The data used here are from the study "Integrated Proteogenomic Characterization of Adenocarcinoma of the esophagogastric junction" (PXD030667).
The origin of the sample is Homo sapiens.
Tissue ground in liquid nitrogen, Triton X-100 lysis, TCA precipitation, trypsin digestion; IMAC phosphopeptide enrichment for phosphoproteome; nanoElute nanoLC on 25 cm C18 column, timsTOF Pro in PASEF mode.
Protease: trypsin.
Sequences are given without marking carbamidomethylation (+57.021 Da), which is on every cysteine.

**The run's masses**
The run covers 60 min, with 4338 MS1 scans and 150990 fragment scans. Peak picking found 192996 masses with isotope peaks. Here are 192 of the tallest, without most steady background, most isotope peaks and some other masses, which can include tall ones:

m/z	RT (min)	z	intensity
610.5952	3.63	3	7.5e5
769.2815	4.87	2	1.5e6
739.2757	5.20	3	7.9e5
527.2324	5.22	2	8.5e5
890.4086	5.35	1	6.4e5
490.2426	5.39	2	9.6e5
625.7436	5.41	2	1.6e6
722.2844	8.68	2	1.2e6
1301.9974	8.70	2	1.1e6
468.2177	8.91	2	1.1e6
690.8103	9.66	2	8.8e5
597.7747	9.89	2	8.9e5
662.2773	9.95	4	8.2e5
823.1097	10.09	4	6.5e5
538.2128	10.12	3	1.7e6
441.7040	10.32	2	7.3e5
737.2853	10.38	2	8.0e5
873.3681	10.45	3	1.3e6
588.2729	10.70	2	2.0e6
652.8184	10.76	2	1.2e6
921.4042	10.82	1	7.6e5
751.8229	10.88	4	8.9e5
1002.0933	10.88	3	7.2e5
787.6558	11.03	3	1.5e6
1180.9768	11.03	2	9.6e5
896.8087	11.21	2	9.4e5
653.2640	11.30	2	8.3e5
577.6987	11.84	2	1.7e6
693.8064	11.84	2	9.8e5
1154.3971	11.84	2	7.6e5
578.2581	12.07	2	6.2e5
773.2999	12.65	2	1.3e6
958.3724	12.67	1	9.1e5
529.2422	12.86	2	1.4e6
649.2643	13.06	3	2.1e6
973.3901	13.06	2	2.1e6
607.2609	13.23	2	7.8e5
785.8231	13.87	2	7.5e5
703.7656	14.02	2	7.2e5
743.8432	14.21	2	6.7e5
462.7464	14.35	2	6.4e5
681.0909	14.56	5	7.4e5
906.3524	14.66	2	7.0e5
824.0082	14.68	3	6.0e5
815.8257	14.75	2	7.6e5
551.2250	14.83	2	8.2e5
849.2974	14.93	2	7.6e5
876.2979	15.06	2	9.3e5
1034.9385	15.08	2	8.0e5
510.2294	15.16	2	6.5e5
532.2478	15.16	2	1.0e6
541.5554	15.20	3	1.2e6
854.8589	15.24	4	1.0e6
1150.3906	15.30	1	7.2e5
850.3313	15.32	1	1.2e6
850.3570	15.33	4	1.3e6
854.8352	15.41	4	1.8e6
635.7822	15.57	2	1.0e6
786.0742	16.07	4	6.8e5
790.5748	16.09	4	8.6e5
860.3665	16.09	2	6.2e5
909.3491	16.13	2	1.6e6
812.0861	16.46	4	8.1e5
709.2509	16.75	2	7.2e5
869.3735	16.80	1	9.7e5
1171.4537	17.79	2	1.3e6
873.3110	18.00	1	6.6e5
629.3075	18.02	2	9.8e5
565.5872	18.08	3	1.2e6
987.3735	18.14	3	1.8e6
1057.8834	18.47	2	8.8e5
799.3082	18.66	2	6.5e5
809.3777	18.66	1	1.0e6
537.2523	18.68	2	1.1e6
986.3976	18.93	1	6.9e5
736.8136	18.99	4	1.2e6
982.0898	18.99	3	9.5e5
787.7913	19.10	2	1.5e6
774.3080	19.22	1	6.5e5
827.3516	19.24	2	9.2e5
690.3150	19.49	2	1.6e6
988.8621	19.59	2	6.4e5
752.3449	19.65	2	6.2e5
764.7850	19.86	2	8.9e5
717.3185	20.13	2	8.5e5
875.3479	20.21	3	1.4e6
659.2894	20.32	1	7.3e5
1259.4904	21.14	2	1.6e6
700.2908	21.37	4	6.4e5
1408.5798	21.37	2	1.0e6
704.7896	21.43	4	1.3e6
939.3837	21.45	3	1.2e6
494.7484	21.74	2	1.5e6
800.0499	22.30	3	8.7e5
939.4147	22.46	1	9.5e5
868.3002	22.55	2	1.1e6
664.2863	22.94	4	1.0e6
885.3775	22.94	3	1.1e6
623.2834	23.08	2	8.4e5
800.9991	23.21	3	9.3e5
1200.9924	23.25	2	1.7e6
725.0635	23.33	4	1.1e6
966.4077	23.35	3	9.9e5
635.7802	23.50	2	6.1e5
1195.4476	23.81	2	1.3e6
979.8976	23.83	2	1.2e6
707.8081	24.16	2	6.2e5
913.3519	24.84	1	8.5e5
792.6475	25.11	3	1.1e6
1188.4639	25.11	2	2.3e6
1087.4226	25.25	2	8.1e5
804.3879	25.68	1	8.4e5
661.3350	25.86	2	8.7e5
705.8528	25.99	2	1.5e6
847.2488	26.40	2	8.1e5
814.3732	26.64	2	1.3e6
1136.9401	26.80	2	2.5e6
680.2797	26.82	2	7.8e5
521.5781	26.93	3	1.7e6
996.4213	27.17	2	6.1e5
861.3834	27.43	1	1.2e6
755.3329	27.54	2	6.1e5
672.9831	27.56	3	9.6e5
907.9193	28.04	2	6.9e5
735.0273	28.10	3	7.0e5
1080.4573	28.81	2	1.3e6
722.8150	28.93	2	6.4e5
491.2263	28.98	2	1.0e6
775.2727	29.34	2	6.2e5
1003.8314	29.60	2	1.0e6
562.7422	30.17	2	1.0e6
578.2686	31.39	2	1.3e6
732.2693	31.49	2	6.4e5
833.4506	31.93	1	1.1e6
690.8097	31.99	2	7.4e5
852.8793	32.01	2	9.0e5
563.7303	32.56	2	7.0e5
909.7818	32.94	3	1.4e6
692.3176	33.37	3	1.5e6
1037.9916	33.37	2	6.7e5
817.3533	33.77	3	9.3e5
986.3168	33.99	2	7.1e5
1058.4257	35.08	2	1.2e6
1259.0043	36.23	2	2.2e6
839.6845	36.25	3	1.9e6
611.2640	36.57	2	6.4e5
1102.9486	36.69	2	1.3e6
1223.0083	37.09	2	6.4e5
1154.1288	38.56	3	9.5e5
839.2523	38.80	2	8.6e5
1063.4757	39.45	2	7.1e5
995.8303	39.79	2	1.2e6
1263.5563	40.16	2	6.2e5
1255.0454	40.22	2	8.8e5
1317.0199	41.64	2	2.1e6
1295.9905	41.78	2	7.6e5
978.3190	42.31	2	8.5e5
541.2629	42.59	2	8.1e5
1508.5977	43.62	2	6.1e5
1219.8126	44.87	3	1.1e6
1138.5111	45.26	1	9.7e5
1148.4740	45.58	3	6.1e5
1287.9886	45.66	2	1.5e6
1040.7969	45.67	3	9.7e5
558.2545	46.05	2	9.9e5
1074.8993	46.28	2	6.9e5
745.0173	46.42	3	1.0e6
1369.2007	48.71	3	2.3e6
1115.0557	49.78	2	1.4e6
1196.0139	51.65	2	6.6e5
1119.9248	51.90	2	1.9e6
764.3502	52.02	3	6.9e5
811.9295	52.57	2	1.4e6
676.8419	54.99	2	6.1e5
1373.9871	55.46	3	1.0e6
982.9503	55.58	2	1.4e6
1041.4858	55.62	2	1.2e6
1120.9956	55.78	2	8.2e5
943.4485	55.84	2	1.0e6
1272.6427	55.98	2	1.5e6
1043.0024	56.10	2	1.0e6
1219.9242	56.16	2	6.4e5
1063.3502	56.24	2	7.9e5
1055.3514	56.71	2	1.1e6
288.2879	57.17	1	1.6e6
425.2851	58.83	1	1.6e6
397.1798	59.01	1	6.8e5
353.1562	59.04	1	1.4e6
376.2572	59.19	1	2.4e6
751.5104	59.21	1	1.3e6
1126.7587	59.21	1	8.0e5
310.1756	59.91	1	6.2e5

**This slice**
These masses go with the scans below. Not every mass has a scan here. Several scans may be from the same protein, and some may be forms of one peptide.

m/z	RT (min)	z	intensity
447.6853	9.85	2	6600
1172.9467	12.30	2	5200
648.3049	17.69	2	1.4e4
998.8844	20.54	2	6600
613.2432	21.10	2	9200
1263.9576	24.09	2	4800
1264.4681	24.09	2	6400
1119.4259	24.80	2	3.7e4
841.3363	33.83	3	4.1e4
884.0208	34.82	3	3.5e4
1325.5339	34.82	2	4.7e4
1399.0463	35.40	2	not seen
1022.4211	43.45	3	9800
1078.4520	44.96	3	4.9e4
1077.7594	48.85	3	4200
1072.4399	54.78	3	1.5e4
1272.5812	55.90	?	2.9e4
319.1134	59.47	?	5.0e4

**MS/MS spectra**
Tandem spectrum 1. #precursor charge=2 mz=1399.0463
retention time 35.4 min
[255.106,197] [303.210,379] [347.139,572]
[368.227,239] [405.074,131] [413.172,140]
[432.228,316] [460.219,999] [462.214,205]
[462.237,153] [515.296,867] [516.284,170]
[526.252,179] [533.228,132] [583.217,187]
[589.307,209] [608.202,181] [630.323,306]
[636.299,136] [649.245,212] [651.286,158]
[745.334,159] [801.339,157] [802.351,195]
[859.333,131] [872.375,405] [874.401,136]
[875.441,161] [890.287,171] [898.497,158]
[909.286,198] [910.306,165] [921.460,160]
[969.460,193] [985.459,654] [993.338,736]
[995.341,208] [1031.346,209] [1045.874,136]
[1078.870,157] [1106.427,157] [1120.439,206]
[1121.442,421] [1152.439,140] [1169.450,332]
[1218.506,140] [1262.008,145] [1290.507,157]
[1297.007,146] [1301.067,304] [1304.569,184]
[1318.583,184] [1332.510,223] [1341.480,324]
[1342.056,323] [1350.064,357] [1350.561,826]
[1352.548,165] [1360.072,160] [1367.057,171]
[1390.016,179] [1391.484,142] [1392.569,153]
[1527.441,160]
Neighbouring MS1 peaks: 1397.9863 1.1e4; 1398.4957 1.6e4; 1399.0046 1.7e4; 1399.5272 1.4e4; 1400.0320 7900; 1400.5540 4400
Peak labels: y2 (303.210), y4 (515.296), y5 (630.323), y6 (745.334), y7 (874.401), y11 (1290.507), y20^2 (1169.450), b3 (347.139), b4 (460.219), b7 (801.339), b8 (872.375), b9 (985.459), y20-98^2 (1120.439), b9-64 (921.460), a4 (432.228), p-98^2 (1350.064), p-64^2 (1367.057), PEDAI internal (526.252), p-98^2 isotope (1350.561)
Peptide matches:
1. M[Oxidation]QAIPEDAIPEES[Phospho]GDEDEDDPDKR (prob. 90%)
Source protein: Histone deacetylase 1 (HDAC1, Q13547)

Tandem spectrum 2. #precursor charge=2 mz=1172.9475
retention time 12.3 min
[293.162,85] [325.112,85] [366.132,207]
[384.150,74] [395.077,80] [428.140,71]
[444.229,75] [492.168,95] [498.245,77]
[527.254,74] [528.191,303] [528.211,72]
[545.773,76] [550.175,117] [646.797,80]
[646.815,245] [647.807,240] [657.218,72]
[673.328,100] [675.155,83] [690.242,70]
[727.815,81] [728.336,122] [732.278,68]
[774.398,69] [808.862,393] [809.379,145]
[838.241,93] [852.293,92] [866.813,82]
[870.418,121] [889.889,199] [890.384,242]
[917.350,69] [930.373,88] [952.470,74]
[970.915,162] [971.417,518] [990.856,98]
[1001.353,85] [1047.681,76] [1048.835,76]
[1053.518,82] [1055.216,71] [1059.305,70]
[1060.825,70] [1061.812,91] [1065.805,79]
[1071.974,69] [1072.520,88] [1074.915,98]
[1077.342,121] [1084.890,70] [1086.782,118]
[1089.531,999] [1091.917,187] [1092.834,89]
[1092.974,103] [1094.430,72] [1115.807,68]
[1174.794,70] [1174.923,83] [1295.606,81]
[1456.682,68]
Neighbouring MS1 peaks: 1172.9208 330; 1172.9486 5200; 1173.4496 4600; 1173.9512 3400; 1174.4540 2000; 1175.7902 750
Peak labels: none made
Peptide matches: unknown

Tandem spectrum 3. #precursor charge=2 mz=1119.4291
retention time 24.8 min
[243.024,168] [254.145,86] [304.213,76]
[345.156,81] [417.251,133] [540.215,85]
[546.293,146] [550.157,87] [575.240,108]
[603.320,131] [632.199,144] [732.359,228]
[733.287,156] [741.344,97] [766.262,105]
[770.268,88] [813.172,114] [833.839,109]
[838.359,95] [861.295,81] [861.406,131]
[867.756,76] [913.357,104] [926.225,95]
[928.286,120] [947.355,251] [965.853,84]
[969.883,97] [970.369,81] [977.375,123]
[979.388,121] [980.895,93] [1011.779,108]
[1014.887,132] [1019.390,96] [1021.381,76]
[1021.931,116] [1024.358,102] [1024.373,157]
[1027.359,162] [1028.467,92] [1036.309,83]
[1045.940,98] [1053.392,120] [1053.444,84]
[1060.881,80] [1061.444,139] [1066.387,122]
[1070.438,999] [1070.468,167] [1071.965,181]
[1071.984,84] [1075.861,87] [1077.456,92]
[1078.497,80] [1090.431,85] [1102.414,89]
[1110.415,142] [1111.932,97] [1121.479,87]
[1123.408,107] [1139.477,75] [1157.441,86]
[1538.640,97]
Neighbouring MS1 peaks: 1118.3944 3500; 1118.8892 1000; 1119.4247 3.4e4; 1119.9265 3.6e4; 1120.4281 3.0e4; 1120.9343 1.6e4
Peak labels: y4 (417.251), y5 (546.293), y6 (603.320), y7 (732.359), y8 (861.406), y10 (1157.441), y16^2 (947.355), y17^2 (1027.359), b3 (345.156), y15-98^2 (833.839), p-98^2 (1070.438), p-18^2 (1110.415)
Peptide matches:
1. IACEEEFSDS[Phospho]EEEGEGGRK (prob. 65%)
2. IACEEEFS[Phospho]DSEEEGEGGRK (prob. 35%)
Too few site-determining ions to place the modification firmly.
Source protein: Histone deacetylase 1 (HDAC1, Q13547)

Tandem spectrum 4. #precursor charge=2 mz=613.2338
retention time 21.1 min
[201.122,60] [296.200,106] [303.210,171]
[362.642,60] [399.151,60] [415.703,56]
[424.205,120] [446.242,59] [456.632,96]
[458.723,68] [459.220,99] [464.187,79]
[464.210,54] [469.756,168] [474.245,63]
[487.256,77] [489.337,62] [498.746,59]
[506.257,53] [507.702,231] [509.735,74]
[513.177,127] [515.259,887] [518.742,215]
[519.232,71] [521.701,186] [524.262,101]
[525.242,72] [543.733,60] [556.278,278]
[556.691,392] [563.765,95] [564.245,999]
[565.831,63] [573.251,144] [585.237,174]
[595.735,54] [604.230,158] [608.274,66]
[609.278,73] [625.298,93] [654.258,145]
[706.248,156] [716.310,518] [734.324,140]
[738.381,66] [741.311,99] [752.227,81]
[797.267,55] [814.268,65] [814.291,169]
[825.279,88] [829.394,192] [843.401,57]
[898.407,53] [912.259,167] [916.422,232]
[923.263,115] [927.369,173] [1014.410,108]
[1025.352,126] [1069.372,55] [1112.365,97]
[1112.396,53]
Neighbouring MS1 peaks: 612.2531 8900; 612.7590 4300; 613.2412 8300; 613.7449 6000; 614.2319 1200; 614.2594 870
Peak labels: y2 (303.210), y4 (585.237), y5 (752.227), y6 (912.259), y6^2 (456.632), y7 (1025.352), y7^2 (513.177), y8 (1112.396), y8^2 (556.691), b2 (201.122), b4 (474.245), b7 (923.263), y4-98 (487.256), y5-98 (654.258), y6-98 (814.291), y7-98 (927.369), y7-98^2 (464.187), y8-98 (1014.410), y8-98^2 (507.702), b3-18 (296.200), b7-98 (825.279), a4 (446.242), p-98^2 (564.245), p-18^2 (604.230)
Peptide matches:
1. ISICS[Phospho]S[Phospho]DKR (prob. 99%)
Source protein: Histone deacetylase 1 (HDAC1, Q13547)

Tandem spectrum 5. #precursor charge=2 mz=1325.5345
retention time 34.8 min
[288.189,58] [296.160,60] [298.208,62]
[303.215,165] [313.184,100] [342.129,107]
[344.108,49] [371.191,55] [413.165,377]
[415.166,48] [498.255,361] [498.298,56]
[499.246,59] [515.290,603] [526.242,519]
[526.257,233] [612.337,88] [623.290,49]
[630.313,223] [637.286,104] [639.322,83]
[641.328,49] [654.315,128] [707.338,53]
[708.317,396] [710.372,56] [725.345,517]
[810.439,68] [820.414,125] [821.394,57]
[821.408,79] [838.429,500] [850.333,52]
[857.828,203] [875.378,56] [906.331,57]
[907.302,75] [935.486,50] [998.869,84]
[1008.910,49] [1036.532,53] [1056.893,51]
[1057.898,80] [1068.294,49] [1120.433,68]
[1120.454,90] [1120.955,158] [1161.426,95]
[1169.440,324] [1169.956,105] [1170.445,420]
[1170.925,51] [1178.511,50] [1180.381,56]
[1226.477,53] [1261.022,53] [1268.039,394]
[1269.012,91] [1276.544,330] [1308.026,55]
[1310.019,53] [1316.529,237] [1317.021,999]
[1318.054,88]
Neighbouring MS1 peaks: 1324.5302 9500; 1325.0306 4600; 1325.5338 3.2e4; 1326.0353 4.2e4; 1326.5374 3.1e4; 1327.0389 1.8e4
Against scan 1, this peptide measures about 147.02 Da lighter. Shared peaks include scan 1's y2, y4, y5 and y20^2. Moved by the same mass: that scan's b7 to 654.315 (b6 here), b8 to 725.345 (b7 here), b9 to 838.429 (b8 here).
Peak labels: y2 (303.215), y4 (515.290), y5 (630.313), y17^2 (998.869), y20^2 (1169.440), b3 (313.184), b6 (654.315), b7 (725.345), b8 (838.429), b9 (935.486), y15-98^2 (857.828), y20-98^2 (1120.454), b3-17 (296.160), b6-17 (637.286), b7-18 (707.338), b7-17 (708.317), b8-18 (820.414), b8-17 (821.408), p-98^2 (1276.544), p-18^2 (1316.529), p-17^2 (1317.021), PED internal (342.129), PEDA internal (413.165), y20-98^2 isotope (1120.955)
Peptide matches:
1. QAIPEDAIPEES[Phospho]GDEDEDDPDKR (prob. 90%)
Source protein: Histone deacetylase 1 (HDAC1, Q13547)

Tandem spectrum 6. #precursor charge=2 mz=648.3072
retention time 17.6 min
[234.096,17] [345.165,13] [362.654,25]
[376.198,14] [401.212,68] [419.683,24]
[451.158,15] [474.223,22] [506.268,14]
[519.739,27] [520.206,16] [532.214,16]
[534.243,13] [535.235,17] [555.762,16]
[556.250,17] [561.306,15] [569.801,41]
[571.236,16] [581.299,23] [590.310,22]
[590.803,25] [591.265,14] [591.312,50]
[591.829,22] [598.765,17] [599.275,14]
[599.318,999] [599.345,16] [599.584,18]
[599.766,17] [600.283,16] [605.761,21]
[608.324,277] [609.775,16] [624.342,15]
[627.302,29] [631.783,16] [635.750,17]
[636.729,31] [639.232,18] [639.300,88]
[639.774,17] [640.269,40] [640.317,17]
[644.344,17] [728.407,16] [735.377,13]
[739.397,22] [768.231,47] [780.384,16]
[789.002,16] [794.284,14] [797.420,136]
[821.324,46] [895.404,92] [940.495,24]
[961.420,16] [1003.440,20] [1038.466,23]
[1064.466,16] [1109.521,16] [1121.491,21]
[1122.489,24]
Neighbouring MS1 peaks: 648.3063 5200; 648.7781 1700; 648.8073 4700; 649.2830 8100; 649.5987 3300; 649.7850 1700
Peak labels: y3 (401.212), y5^2 (362.654), y6^2 (419.683), y8 (1038.466), y8^2 (519.739), y9 (1109.521), b7 (728.407), b8 (895.404), b10 (1121.491), y6-17 (821.324), y8-98 (940.495), y9-98^2 (506.268), b8-98 (797.420), p-98^2 (599.318), p-18^2 (639.300), b10 isotope (1122.489)
Peptide matches:
1. SVASLNRS[Phospho]PER (prob. 99%)
Source protein: Tyrosine-protein phosphatase non-receptor type 13 (PTPN13, Q12923)

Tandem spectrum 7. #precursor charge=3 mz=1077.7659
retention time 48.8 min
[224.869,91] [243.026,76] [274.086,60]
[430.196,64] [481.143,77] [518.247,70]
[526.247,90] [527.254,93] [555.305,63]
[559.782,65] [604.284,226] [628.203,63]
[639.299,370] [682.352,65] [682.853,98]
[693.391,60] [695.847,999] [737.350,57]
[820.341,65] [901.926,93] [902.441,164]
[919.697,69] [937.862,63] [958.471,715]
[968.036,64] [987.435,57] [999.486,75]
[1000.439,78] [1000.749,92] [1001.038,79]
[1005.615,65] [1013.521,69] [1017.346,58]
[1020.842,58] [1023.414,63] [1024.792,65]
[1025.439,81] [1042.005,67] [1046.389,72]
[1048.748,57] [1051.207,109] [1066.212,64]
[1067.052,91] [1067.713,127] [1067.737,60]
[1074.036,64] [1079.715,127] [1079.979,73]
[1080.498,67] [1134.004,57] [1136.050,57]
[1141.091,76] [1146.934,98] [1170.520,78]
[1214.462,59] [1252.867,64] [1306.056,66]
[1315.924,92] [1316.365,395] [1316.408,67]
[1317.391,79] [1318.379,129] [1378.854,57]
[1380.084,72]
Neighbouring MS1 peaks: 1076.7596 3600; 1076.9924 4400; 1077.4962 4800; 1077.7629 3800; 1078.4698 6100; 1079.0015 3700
Peak labels: y11 (1316.365), b12^2 (639.299), b13^2 (695.847), b17^2 (901.926), b18^2 (958.471), b21^2 (1136.050), PEDAI internal (526.247)
Peptide matches:
1. MLPHAPGVQM[Oxidation]QAIPEDAIPEES[Phospho]GDEDEDD (prob. 15%)
2. M[Oxidation]LPHAPGVQMQAIPEDAIPEES[Phospho]GDEDEDD (prob. 10%)
Too few site-determining ions to place the modification firmly.
Source protein: Histone deacetylase 1 (HDAC1, Q13547), if the peptide is right

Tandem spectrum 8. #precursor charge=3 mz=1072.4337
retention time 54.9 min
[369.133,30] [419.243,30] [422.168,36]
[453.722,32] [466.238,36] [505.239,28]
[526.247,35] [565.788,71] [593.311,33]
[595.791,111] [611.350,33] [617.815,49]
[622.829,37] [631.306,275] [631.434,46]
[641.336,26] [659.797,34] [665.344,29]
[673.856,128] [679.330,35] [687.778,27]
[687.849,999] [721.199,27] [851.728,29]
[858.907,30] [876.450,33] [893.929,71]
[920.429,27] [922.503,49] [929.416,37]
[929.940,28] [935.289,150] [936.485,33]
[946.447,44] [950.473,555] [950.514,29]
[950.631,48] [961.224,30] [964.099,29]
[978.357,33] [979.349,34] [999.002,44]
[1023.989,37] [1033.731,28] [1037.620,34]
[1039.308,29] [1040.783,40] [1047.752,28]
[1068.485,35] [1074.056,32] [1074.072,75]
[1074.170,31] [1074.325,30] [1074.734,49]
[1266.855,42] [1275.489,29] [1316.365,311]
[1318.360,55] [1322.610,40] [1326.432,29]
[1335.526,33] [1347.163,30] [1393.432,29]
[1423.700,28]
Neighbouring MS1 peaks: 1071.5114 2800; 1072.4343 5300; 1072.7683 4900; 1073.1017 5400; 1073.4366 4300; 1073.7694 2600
Peak labels: y8 (961.224), y11 (1316.365), b9^2 (466.238), b11^2 (595.791), b12^2 (631.306), b13^2 (687.849), b17^2 (893.929), b18^2 (950.473), b19^2 (999.002), b13-17^2 (679.330), PEDAI internal (526.247)
Peptide matches:
1. MLPHAPGVQMQAIPEDAIPEES[Phospho]GDEDEDD (prob. 90%)
Source protein: Histone deacetylase 1 (HDAC1, Q13547)

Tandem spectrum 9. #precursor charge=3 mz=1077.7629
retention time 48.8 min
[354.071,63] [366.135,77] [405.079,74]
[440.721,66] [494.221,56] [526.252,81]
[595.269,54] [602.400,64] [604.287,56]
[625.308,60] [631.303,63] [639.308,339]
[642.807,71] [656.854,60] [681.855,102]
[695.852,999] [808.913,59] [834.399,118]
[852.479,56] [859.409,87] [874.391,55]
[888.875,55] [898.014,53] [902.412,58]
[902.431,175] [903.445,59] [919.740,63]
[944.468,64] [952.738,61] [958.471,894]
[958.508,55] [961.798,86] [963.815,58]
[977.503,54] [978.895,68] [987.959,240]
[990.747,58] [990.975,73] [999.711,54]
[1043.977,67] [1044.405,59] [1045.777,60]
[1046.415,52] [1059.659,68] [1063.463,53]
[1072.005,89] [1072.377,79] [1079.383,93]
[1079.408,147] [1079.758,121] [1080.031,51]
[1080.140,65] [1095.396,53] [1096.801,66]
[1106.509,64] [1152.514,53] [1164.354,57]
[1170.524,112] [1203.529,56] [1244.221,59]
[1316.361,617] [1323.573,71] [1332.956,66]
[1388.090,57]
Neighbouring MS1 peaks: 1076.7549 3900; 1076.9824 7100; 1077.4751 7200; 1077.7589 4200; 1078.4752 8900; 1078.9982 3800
Peak labels: y11 (1316.361), b12^2 (639.308), b13^2 (695.852), b18^2 (958.471), b11-17^2 (595.269), ES[Phospho]G internal (354.071), PEDAI internal (526.252)
Peptide matches:
1. MLPHAPGVQM[Oxidation]QAIPEDAIPEES[Phospho]GDEDEDD (prob. 30%)
2. M[Oxidation]LPHAPGVQMQAIPEDAIPEES[Phospho]GDEDEDD (prob. 25%)
Too few site-determining ions to place the modification firmly.
Source protein: Histone deacetylase 1 (HDAC1, Q13547), if the peptide is right

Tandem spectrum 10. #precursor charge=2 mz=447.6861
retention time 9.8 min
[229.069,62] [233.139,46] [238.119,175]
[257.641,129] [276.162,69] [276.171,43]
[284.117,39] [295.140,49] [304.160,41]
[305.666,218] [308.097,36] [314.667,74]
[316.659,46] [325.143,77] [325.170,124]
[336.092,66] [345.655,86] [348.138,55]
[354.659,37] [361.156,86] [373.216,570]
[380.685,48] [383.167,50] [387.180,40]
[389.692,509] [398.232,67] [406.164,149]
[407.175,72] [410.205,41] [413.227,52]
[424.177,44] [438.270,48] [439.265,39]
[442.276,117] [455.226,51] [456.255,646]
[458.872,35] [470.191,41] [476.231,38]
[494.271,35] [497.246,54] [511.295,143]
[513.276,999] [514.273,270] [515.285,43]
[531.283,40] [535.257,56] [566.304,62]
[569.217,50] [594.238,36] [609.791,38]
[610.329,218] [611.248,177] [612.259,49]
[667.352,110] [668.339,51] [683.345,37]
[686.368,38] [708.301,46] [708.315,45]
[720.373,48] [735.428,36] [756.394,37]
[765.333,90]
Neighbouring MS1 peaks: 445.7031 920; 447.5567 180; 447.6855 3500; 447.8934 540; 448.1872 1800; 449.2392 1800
Peak labels: y2 (276.171), y3 (373.216), y5 (611.248), y6 (708.301), y6^2 (354.659), y7 (765.333), y7^2 (383.167), y4-98 (456.255), y5-98 (513.276), y5-17 (594.238), y6-98 (610.329), y6-98^2 (305.666), y6-18^2 (345.655), y7-98 (667.352), b5-98 (424.177), PGT[Phospho] internal (336.092)
Peptide matches:
1. EGPGT[Phospho]PTR (prob. 99%)
Source protein: Zinc finger and BTB domain-containing protein 16 (ZBTB16, Q05516)

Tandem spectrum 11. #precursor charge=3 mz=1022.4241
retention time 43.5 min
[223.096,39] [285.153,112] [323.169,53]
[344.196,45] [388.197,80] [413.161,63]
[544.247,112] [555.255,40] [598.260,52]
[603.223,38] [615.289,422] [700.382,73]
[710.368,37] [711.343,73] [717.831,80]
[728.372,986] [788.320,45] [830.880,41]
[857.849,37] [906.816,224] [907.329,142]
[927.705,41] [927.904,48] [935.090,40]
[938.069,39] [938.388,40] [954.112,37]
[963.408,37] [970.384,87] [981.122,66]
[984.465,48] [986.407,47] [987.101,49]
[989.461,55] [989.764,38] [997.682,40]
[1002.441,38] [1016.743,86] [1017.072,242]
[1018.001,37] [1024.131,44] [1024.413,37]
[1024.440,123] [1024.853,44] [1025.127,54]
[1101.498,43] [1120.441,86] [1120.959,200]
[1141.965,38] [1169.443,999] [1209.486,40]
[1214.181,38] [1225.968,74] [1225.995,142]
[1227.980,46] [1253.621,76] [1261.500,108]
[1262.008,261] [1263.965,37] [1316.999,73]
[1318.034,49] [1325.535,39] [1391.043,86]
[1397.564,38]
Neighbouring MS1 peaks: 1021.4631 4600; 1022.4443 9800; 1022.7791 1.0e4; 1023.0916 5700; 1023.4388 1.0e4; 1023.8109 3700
Relative to scan 5, the neutral mass is about 415.20 Da heavier. Shared peaks include scan 5's y20^2. Moved by the same mass: that scan's b3 to 728.372 (b7 here), b8 to 1253.621 (b12 here).
Peak labels: y15^2 (906.816), y20^2 (1169.443), y21^2 (1225.995), y22^2 (1261.500), y23^2 (1325.535), y24^2 (1391.043), y24^3 (927.705), y25^3 (970.384), b3 (285.153), b5 (544.247), b6 (615.289), b7 (728.372), b12 (1253.621), y15-98^2 (857.849), y20-98^2 (1120.441), y23-17^2 (1316.999), b6-17 (598.260), b7-18 (710.368), b7-17 (711.343), a7 (700.382), p-98^3 (989.764), p-17^3 (1016.743), p-17^3 isotope (1017.072), y22^2 isotope (1262.008)
Peptide matches:
1. GVQMQAIPEDAIPEES[Phospho]GDEDEDDPDKR (prob. 60%)
Source protein: Histone deacetylase 1 (HDAC1, Q13547), if the peptide is right

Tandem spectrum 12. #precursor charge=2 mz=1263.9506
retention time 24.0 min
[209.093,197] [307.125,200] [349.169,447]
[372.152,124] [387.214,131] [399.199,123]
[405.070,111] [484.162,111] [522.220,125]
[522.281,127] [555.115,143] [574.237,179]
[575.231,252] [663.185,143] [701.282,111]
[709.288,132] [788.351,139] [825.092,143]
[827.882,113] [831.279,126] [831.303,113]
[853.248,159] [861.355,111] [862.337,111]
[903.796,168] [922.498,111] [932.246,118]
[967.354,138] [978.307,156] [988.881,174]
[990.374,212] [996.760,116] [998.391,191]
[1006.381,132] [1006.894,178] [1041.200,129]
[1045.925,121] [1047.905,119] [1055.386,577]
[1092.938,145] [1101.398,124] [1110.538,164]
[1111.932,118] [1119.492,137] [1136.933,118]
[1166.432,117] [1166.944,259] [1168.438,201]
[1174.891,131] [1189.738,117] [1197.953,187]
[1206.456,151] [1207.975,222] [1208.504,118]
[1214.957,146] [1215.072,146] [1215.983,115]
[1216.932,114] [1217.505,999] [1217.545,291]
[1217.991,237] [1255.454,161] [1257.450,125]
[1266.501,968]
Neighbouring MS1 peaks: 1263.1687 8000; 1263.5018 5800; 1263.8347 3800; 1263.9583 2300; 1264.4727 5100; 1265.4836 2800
Peak labels: y3 (349.169), y8 (967.354), y18^2 (1055.386), y21^2 (1206.456), b8 (861.355), b9 (990.374), y18-98^2 (1006.381), y21-17^2 (1197.953), b10-17 (1101.398), p-98^2 (1214.957), p-17^2 (1255.454)
Peptide matches:
1. DSSQPSCVEQSTSS[Phospho]DENEMSDK (prob. 30%)
2. DSSQPSCVEQS[Phospho]TSSDENEMSDK (prob. 20%)
3. DSSQPSCVEQSTS[Phospho]SDENEMSDK (prob. 20%)
4. DSSQPSCVEQST[Phospho]SSDENEMSDK (prob. 15%)
Too few site-determining ions to place the modification firmly.
Source protein: Tyrosine-protein phosphatase non-receptor type 13 (PTPN13, Q12923)

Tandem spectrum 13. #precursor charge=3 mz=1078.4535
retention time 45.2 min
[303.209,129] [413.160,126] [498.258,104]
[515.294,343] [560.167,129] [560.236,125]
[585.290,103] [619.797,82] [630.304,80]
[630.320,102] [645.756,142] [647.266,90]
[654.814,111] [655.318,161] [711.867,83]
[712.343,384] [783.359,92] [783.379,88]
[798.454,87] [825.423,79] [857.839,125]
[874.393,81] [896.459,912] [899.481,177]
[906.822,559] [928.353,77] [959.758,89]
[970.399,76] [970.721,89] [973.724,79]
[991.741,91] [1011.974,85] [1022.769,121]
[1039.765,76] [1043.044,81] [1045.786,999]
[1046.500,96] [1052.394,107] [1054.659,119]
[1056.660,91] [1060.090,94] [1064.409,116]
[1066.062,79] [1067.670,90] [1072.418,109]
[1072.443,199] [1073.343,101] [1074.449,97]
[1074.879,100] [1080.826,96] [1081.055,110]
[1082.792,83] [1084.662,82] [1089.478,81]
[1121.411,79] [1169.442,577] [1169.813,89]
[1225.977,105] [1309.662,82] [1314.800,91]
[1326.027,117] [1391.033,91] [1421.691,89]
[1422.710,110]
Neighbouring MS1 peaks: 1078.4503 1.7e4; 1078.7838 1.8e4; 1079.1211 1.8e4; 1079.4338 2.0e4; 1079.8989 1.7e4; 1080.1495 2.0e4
Compared with scan 5, this peptide measures about 583.28 Da heavier. Recurring here: that scan's y2, y4, y5 and y20^2. Moved by the same mass: scan 5's b3 to 896.459 (b9 here), b8 to 1421.691 (b14 here).
Peak labels: y2 (303.209), y4 (515.294), y5 (630.320), y7 (874.393), y11^2 (645.756), y15^2 (906.822), y20^2 (1169.442), y21^2 (1225.977), y24^2 (1391.033), b7 (712.343), b8 (783.379), b9 (896.459), b14 (1421.691), y4-17 (498.258), y15-98^2 (857.839), p-98^3 (1045.786), p-18^3 (1072.443)
Peptide matches:
1. APGVQMQAIPEDAIPEES[Phospho]GDEDEDDPDKR (prob. 90%)
Source protein: Histone deacetylase 1 (HDAC1, Q13547)

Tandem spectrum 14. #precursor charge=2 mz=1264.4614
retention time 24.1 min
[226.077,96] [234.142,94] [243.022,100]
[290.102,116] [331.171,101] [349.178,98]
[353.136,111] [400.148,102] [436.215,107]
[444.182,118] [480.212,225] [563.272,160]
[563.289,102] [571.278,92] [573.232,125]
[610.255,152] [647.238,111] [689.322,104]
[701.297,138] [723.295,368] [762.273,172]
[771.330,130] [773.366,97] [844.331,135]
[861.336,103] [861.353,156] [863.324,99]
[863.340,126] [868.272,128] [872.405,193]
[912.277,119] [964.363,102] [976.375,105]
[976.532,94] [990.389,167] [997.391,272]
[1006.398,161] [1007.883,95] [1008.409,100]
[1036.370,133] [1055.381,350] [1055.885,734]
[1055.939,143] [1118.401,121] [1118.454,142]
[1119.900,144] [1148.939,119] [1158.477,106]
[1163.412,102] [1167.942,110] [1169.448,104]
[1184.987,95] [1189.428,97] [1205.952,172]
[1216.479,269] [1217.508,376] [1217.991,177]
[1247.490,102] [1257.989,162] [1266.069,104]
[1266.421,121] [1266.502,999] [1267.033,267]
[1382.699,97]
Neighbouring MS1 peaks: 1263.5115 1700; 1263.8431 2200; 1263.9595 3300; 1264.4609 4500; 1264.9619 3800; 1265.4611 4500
Peak labels: y3 (349.178), y4 (480.212), y6 (723.295), y18^2 (1055.381), b3 (290.102), b7 (762.273), b8 (861.336), b9 (990.389), b10 (1118.454), y9-98 (1036.370), y18-98^2 (1006.398), b4-18 (400.148), PSCVE internal (573.232), PSCVEQ internal (701.297), y18^2 isotope (1055.885)
Peptide matches:
1. DSSQPSCVEQSTSS[Phospho]DENEMSDK via the M+1 peak (prob. 35%)
2. DSSQPSCVEQSTS[Phospho]SDENEMSDK via the M+1 peak (prob. 25%)
3. DSSQPSCVEQST[Phospho]SSDENEMSDK via the M+1 peak (prob. 15%)
4. DSSQPSCVEQS[Phospho]TSSDENEMSDK via the M+1 peak (prob. 10%)
Too few site-determining ions to place the modification firmly.
Source protein: Tyrosine-protein phosphatase non-receptor type 13 (PTPN13, Q12923)

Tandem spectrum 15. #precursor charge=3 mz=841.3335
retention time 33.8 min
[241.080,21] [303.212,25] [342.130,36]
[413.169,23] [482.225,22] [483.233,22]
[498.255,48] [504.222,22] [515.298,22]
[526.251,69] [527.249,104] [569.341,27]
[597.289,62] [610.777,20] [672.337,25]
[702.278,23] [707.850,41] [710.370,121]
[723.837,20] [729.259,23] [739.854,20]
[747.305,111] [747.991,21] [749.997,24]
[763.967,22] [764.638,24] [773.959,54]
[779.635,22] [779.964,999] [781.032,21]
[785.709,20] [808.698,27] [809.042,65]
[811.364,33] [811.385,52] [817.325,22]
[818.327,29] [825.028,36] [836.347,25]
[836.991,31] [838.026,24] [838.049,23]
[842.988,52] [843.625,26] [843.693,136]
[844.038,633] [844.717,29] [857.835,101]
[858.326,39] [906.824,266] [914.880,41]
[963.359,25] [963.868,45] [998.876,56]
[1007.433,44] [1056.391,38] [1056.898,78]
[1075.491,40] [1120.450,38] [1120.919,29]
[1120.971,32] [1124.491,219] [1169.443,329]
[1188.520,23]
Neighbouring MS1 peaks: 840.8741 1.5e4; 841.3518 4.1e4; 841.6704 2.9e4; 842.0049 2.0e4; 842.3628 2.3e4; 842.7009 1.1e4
Compared with scan 5, the neutral mass is about 128.08 Da lighter. The peaks in common include that scan's y2, y4, y17^2 and y20^2. Moved by the same mass: that scan's b6 to 526.251 (b5 here), b8 to 710.370 (b7 here).
Peak labels: y2 (303.212), y4 (515.298), y12^2 (729.259), y15^2 (906.824), y16^2 (963.359), y17^2 (998.876), y18^2 (1056.391), y19^2 (1120.919), y20^2 (1169.443), y20^3 (779.964), b5 (526.251), b6 (597.289), b7 (710.370), y15-98^2 (857.835), y20-98^2 (1120.450), a5 (498.255), PED internal (342.130), y16^2 isotope (963.868), y18^2 isotope (1056.898)
Peptide matches:
1. AIPEDAIPEES[Phospho]GDEDEDDPDKR (prob. 90%)
Source protein: Histone deacetylase 1 (HDAC1, Q13547)

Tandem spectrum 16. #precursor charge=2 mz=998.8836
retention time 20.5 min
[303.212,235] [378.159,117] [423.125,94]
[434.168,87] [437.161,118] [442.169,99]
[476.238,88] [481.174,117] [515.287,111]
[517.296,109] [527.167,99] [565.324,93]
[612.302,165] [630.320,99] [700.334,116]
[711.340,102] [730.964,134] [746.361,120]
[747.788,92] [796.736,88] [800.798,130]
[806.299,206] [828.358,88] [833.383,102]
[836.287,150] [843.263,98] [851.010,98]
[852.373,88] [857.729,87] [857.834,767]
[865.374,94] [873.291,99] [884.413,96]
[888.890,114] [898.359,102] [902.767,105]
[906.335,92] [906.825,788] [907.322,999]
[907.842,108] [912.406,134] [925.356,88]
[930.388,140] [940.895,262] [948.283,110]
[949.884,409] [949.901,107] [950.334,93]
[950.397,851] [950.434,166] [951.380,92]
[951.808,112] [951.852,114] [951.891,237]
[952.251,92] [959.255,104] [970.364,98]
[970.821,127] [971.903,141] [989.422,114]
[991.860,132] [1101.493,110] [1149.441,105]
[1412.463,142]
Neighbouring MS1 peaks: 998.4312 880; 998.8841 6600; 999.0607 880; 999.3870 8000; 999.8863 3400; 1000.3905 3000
Against scan 15, this peptide measures about 525.23 Da lighter. Shared peaks include scan 15's y2, y4 and y15^2.
Peak labels: y2 (303.212), y4 (515.287), y5 (630.320), y8 (989.422), y15^2 (906.825), y5-18 (612.302), y15-98^2 (857.834), p-98^2 (949.901), y15^2 isotope (907.322)
Peptide matches:
1. AIPEES[Phospho]GDEDEDDPDKR (prob. 70%)
Source protein: Histone deacetylase 1 (HDAC1, Q13547), if the peptide is right

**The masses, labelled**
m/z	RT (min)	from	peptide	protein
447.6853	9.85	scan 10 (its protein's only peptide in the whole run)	EGPGT[Phospho]PTR	ZBTB16 (rests on one peptide)
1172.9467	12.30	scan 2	unlabelled	-
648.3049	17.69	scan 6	SVASLNRS[Phospho]PER	PTPN13
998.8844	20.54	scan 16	AIPEES[Phospho]GDEDEDDPDKR (uncertain)	HDAC1, if the peptide is right
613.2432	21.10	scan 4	ISICS[Phospho]S[Phospho]DKR	HDAC1
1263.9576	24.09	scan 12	DSSQPSCVEQSTSS[Phospho]DENEMSDK (site uncertain)	PTPN13
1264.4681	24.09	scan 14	DSSQPSCVEQSTSS[Phospho]DENEMSDK via the M+1 peak (site uncertain)	PTPN13
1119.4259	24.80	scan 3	IACEEEFSDS[Phospho]EEEGEGGRK (site uncertain)	HDAC1
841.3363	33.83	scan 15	AIPEDAIPEES[Phospho]GDEDEDDPDKR	HDAC1
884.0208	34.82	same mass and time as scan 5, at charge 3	QAIPEDAIPEES[Phospho]GDEDEDDPDKR	HDAC1
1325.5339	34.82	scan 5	QAIPEDAIPEES[Phospho]GDEDEDDPDKR	HDAC1
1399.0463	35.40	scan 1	M[Oxidation]QAIPEDAIPEES[Phospho]GDEDEDDPDKR	HDAC1
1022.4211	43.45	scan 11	GVQMQAIPEDAIPEES[Phospho]GDEDEDDPDKR (uncertain)	HDAC1, if the peptide is right
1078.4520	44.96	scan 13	APGVQMQAIPEDAIPEES[Phospho]GDEDEDDPDKR	HDAC1
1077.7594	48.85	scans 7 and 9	MLPHAPGVQM[Oxidation]QAIPEDAIPEES[Phospho]GDEDEDD (only a guess)	HDAC1, if the peptide is right
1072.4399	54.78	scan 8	MLPHAPGVQMQAIPEDAIPEES[Phospho]GDEDEDD	HDAC1
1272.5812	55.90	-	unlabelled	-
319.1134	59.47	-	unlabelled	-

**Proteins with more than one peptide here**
- Scans 1, 3, 4, 5, 8, 13 and 15: 7 peptides of Histone deacetylase 1 (HDAC1, Q13547). These scans cover residues 372-432 of its 482 residues. Scans 7, 9, 11 and 16 may belong here too.
- Scans 6, 12 and 14: 2 peptides of Tyrosine-protein phosphatase non-receptor type 13 (PTPN13, Q12923). These scans cover residues 1026-1036 and 1617-1638 of its 2485 residues.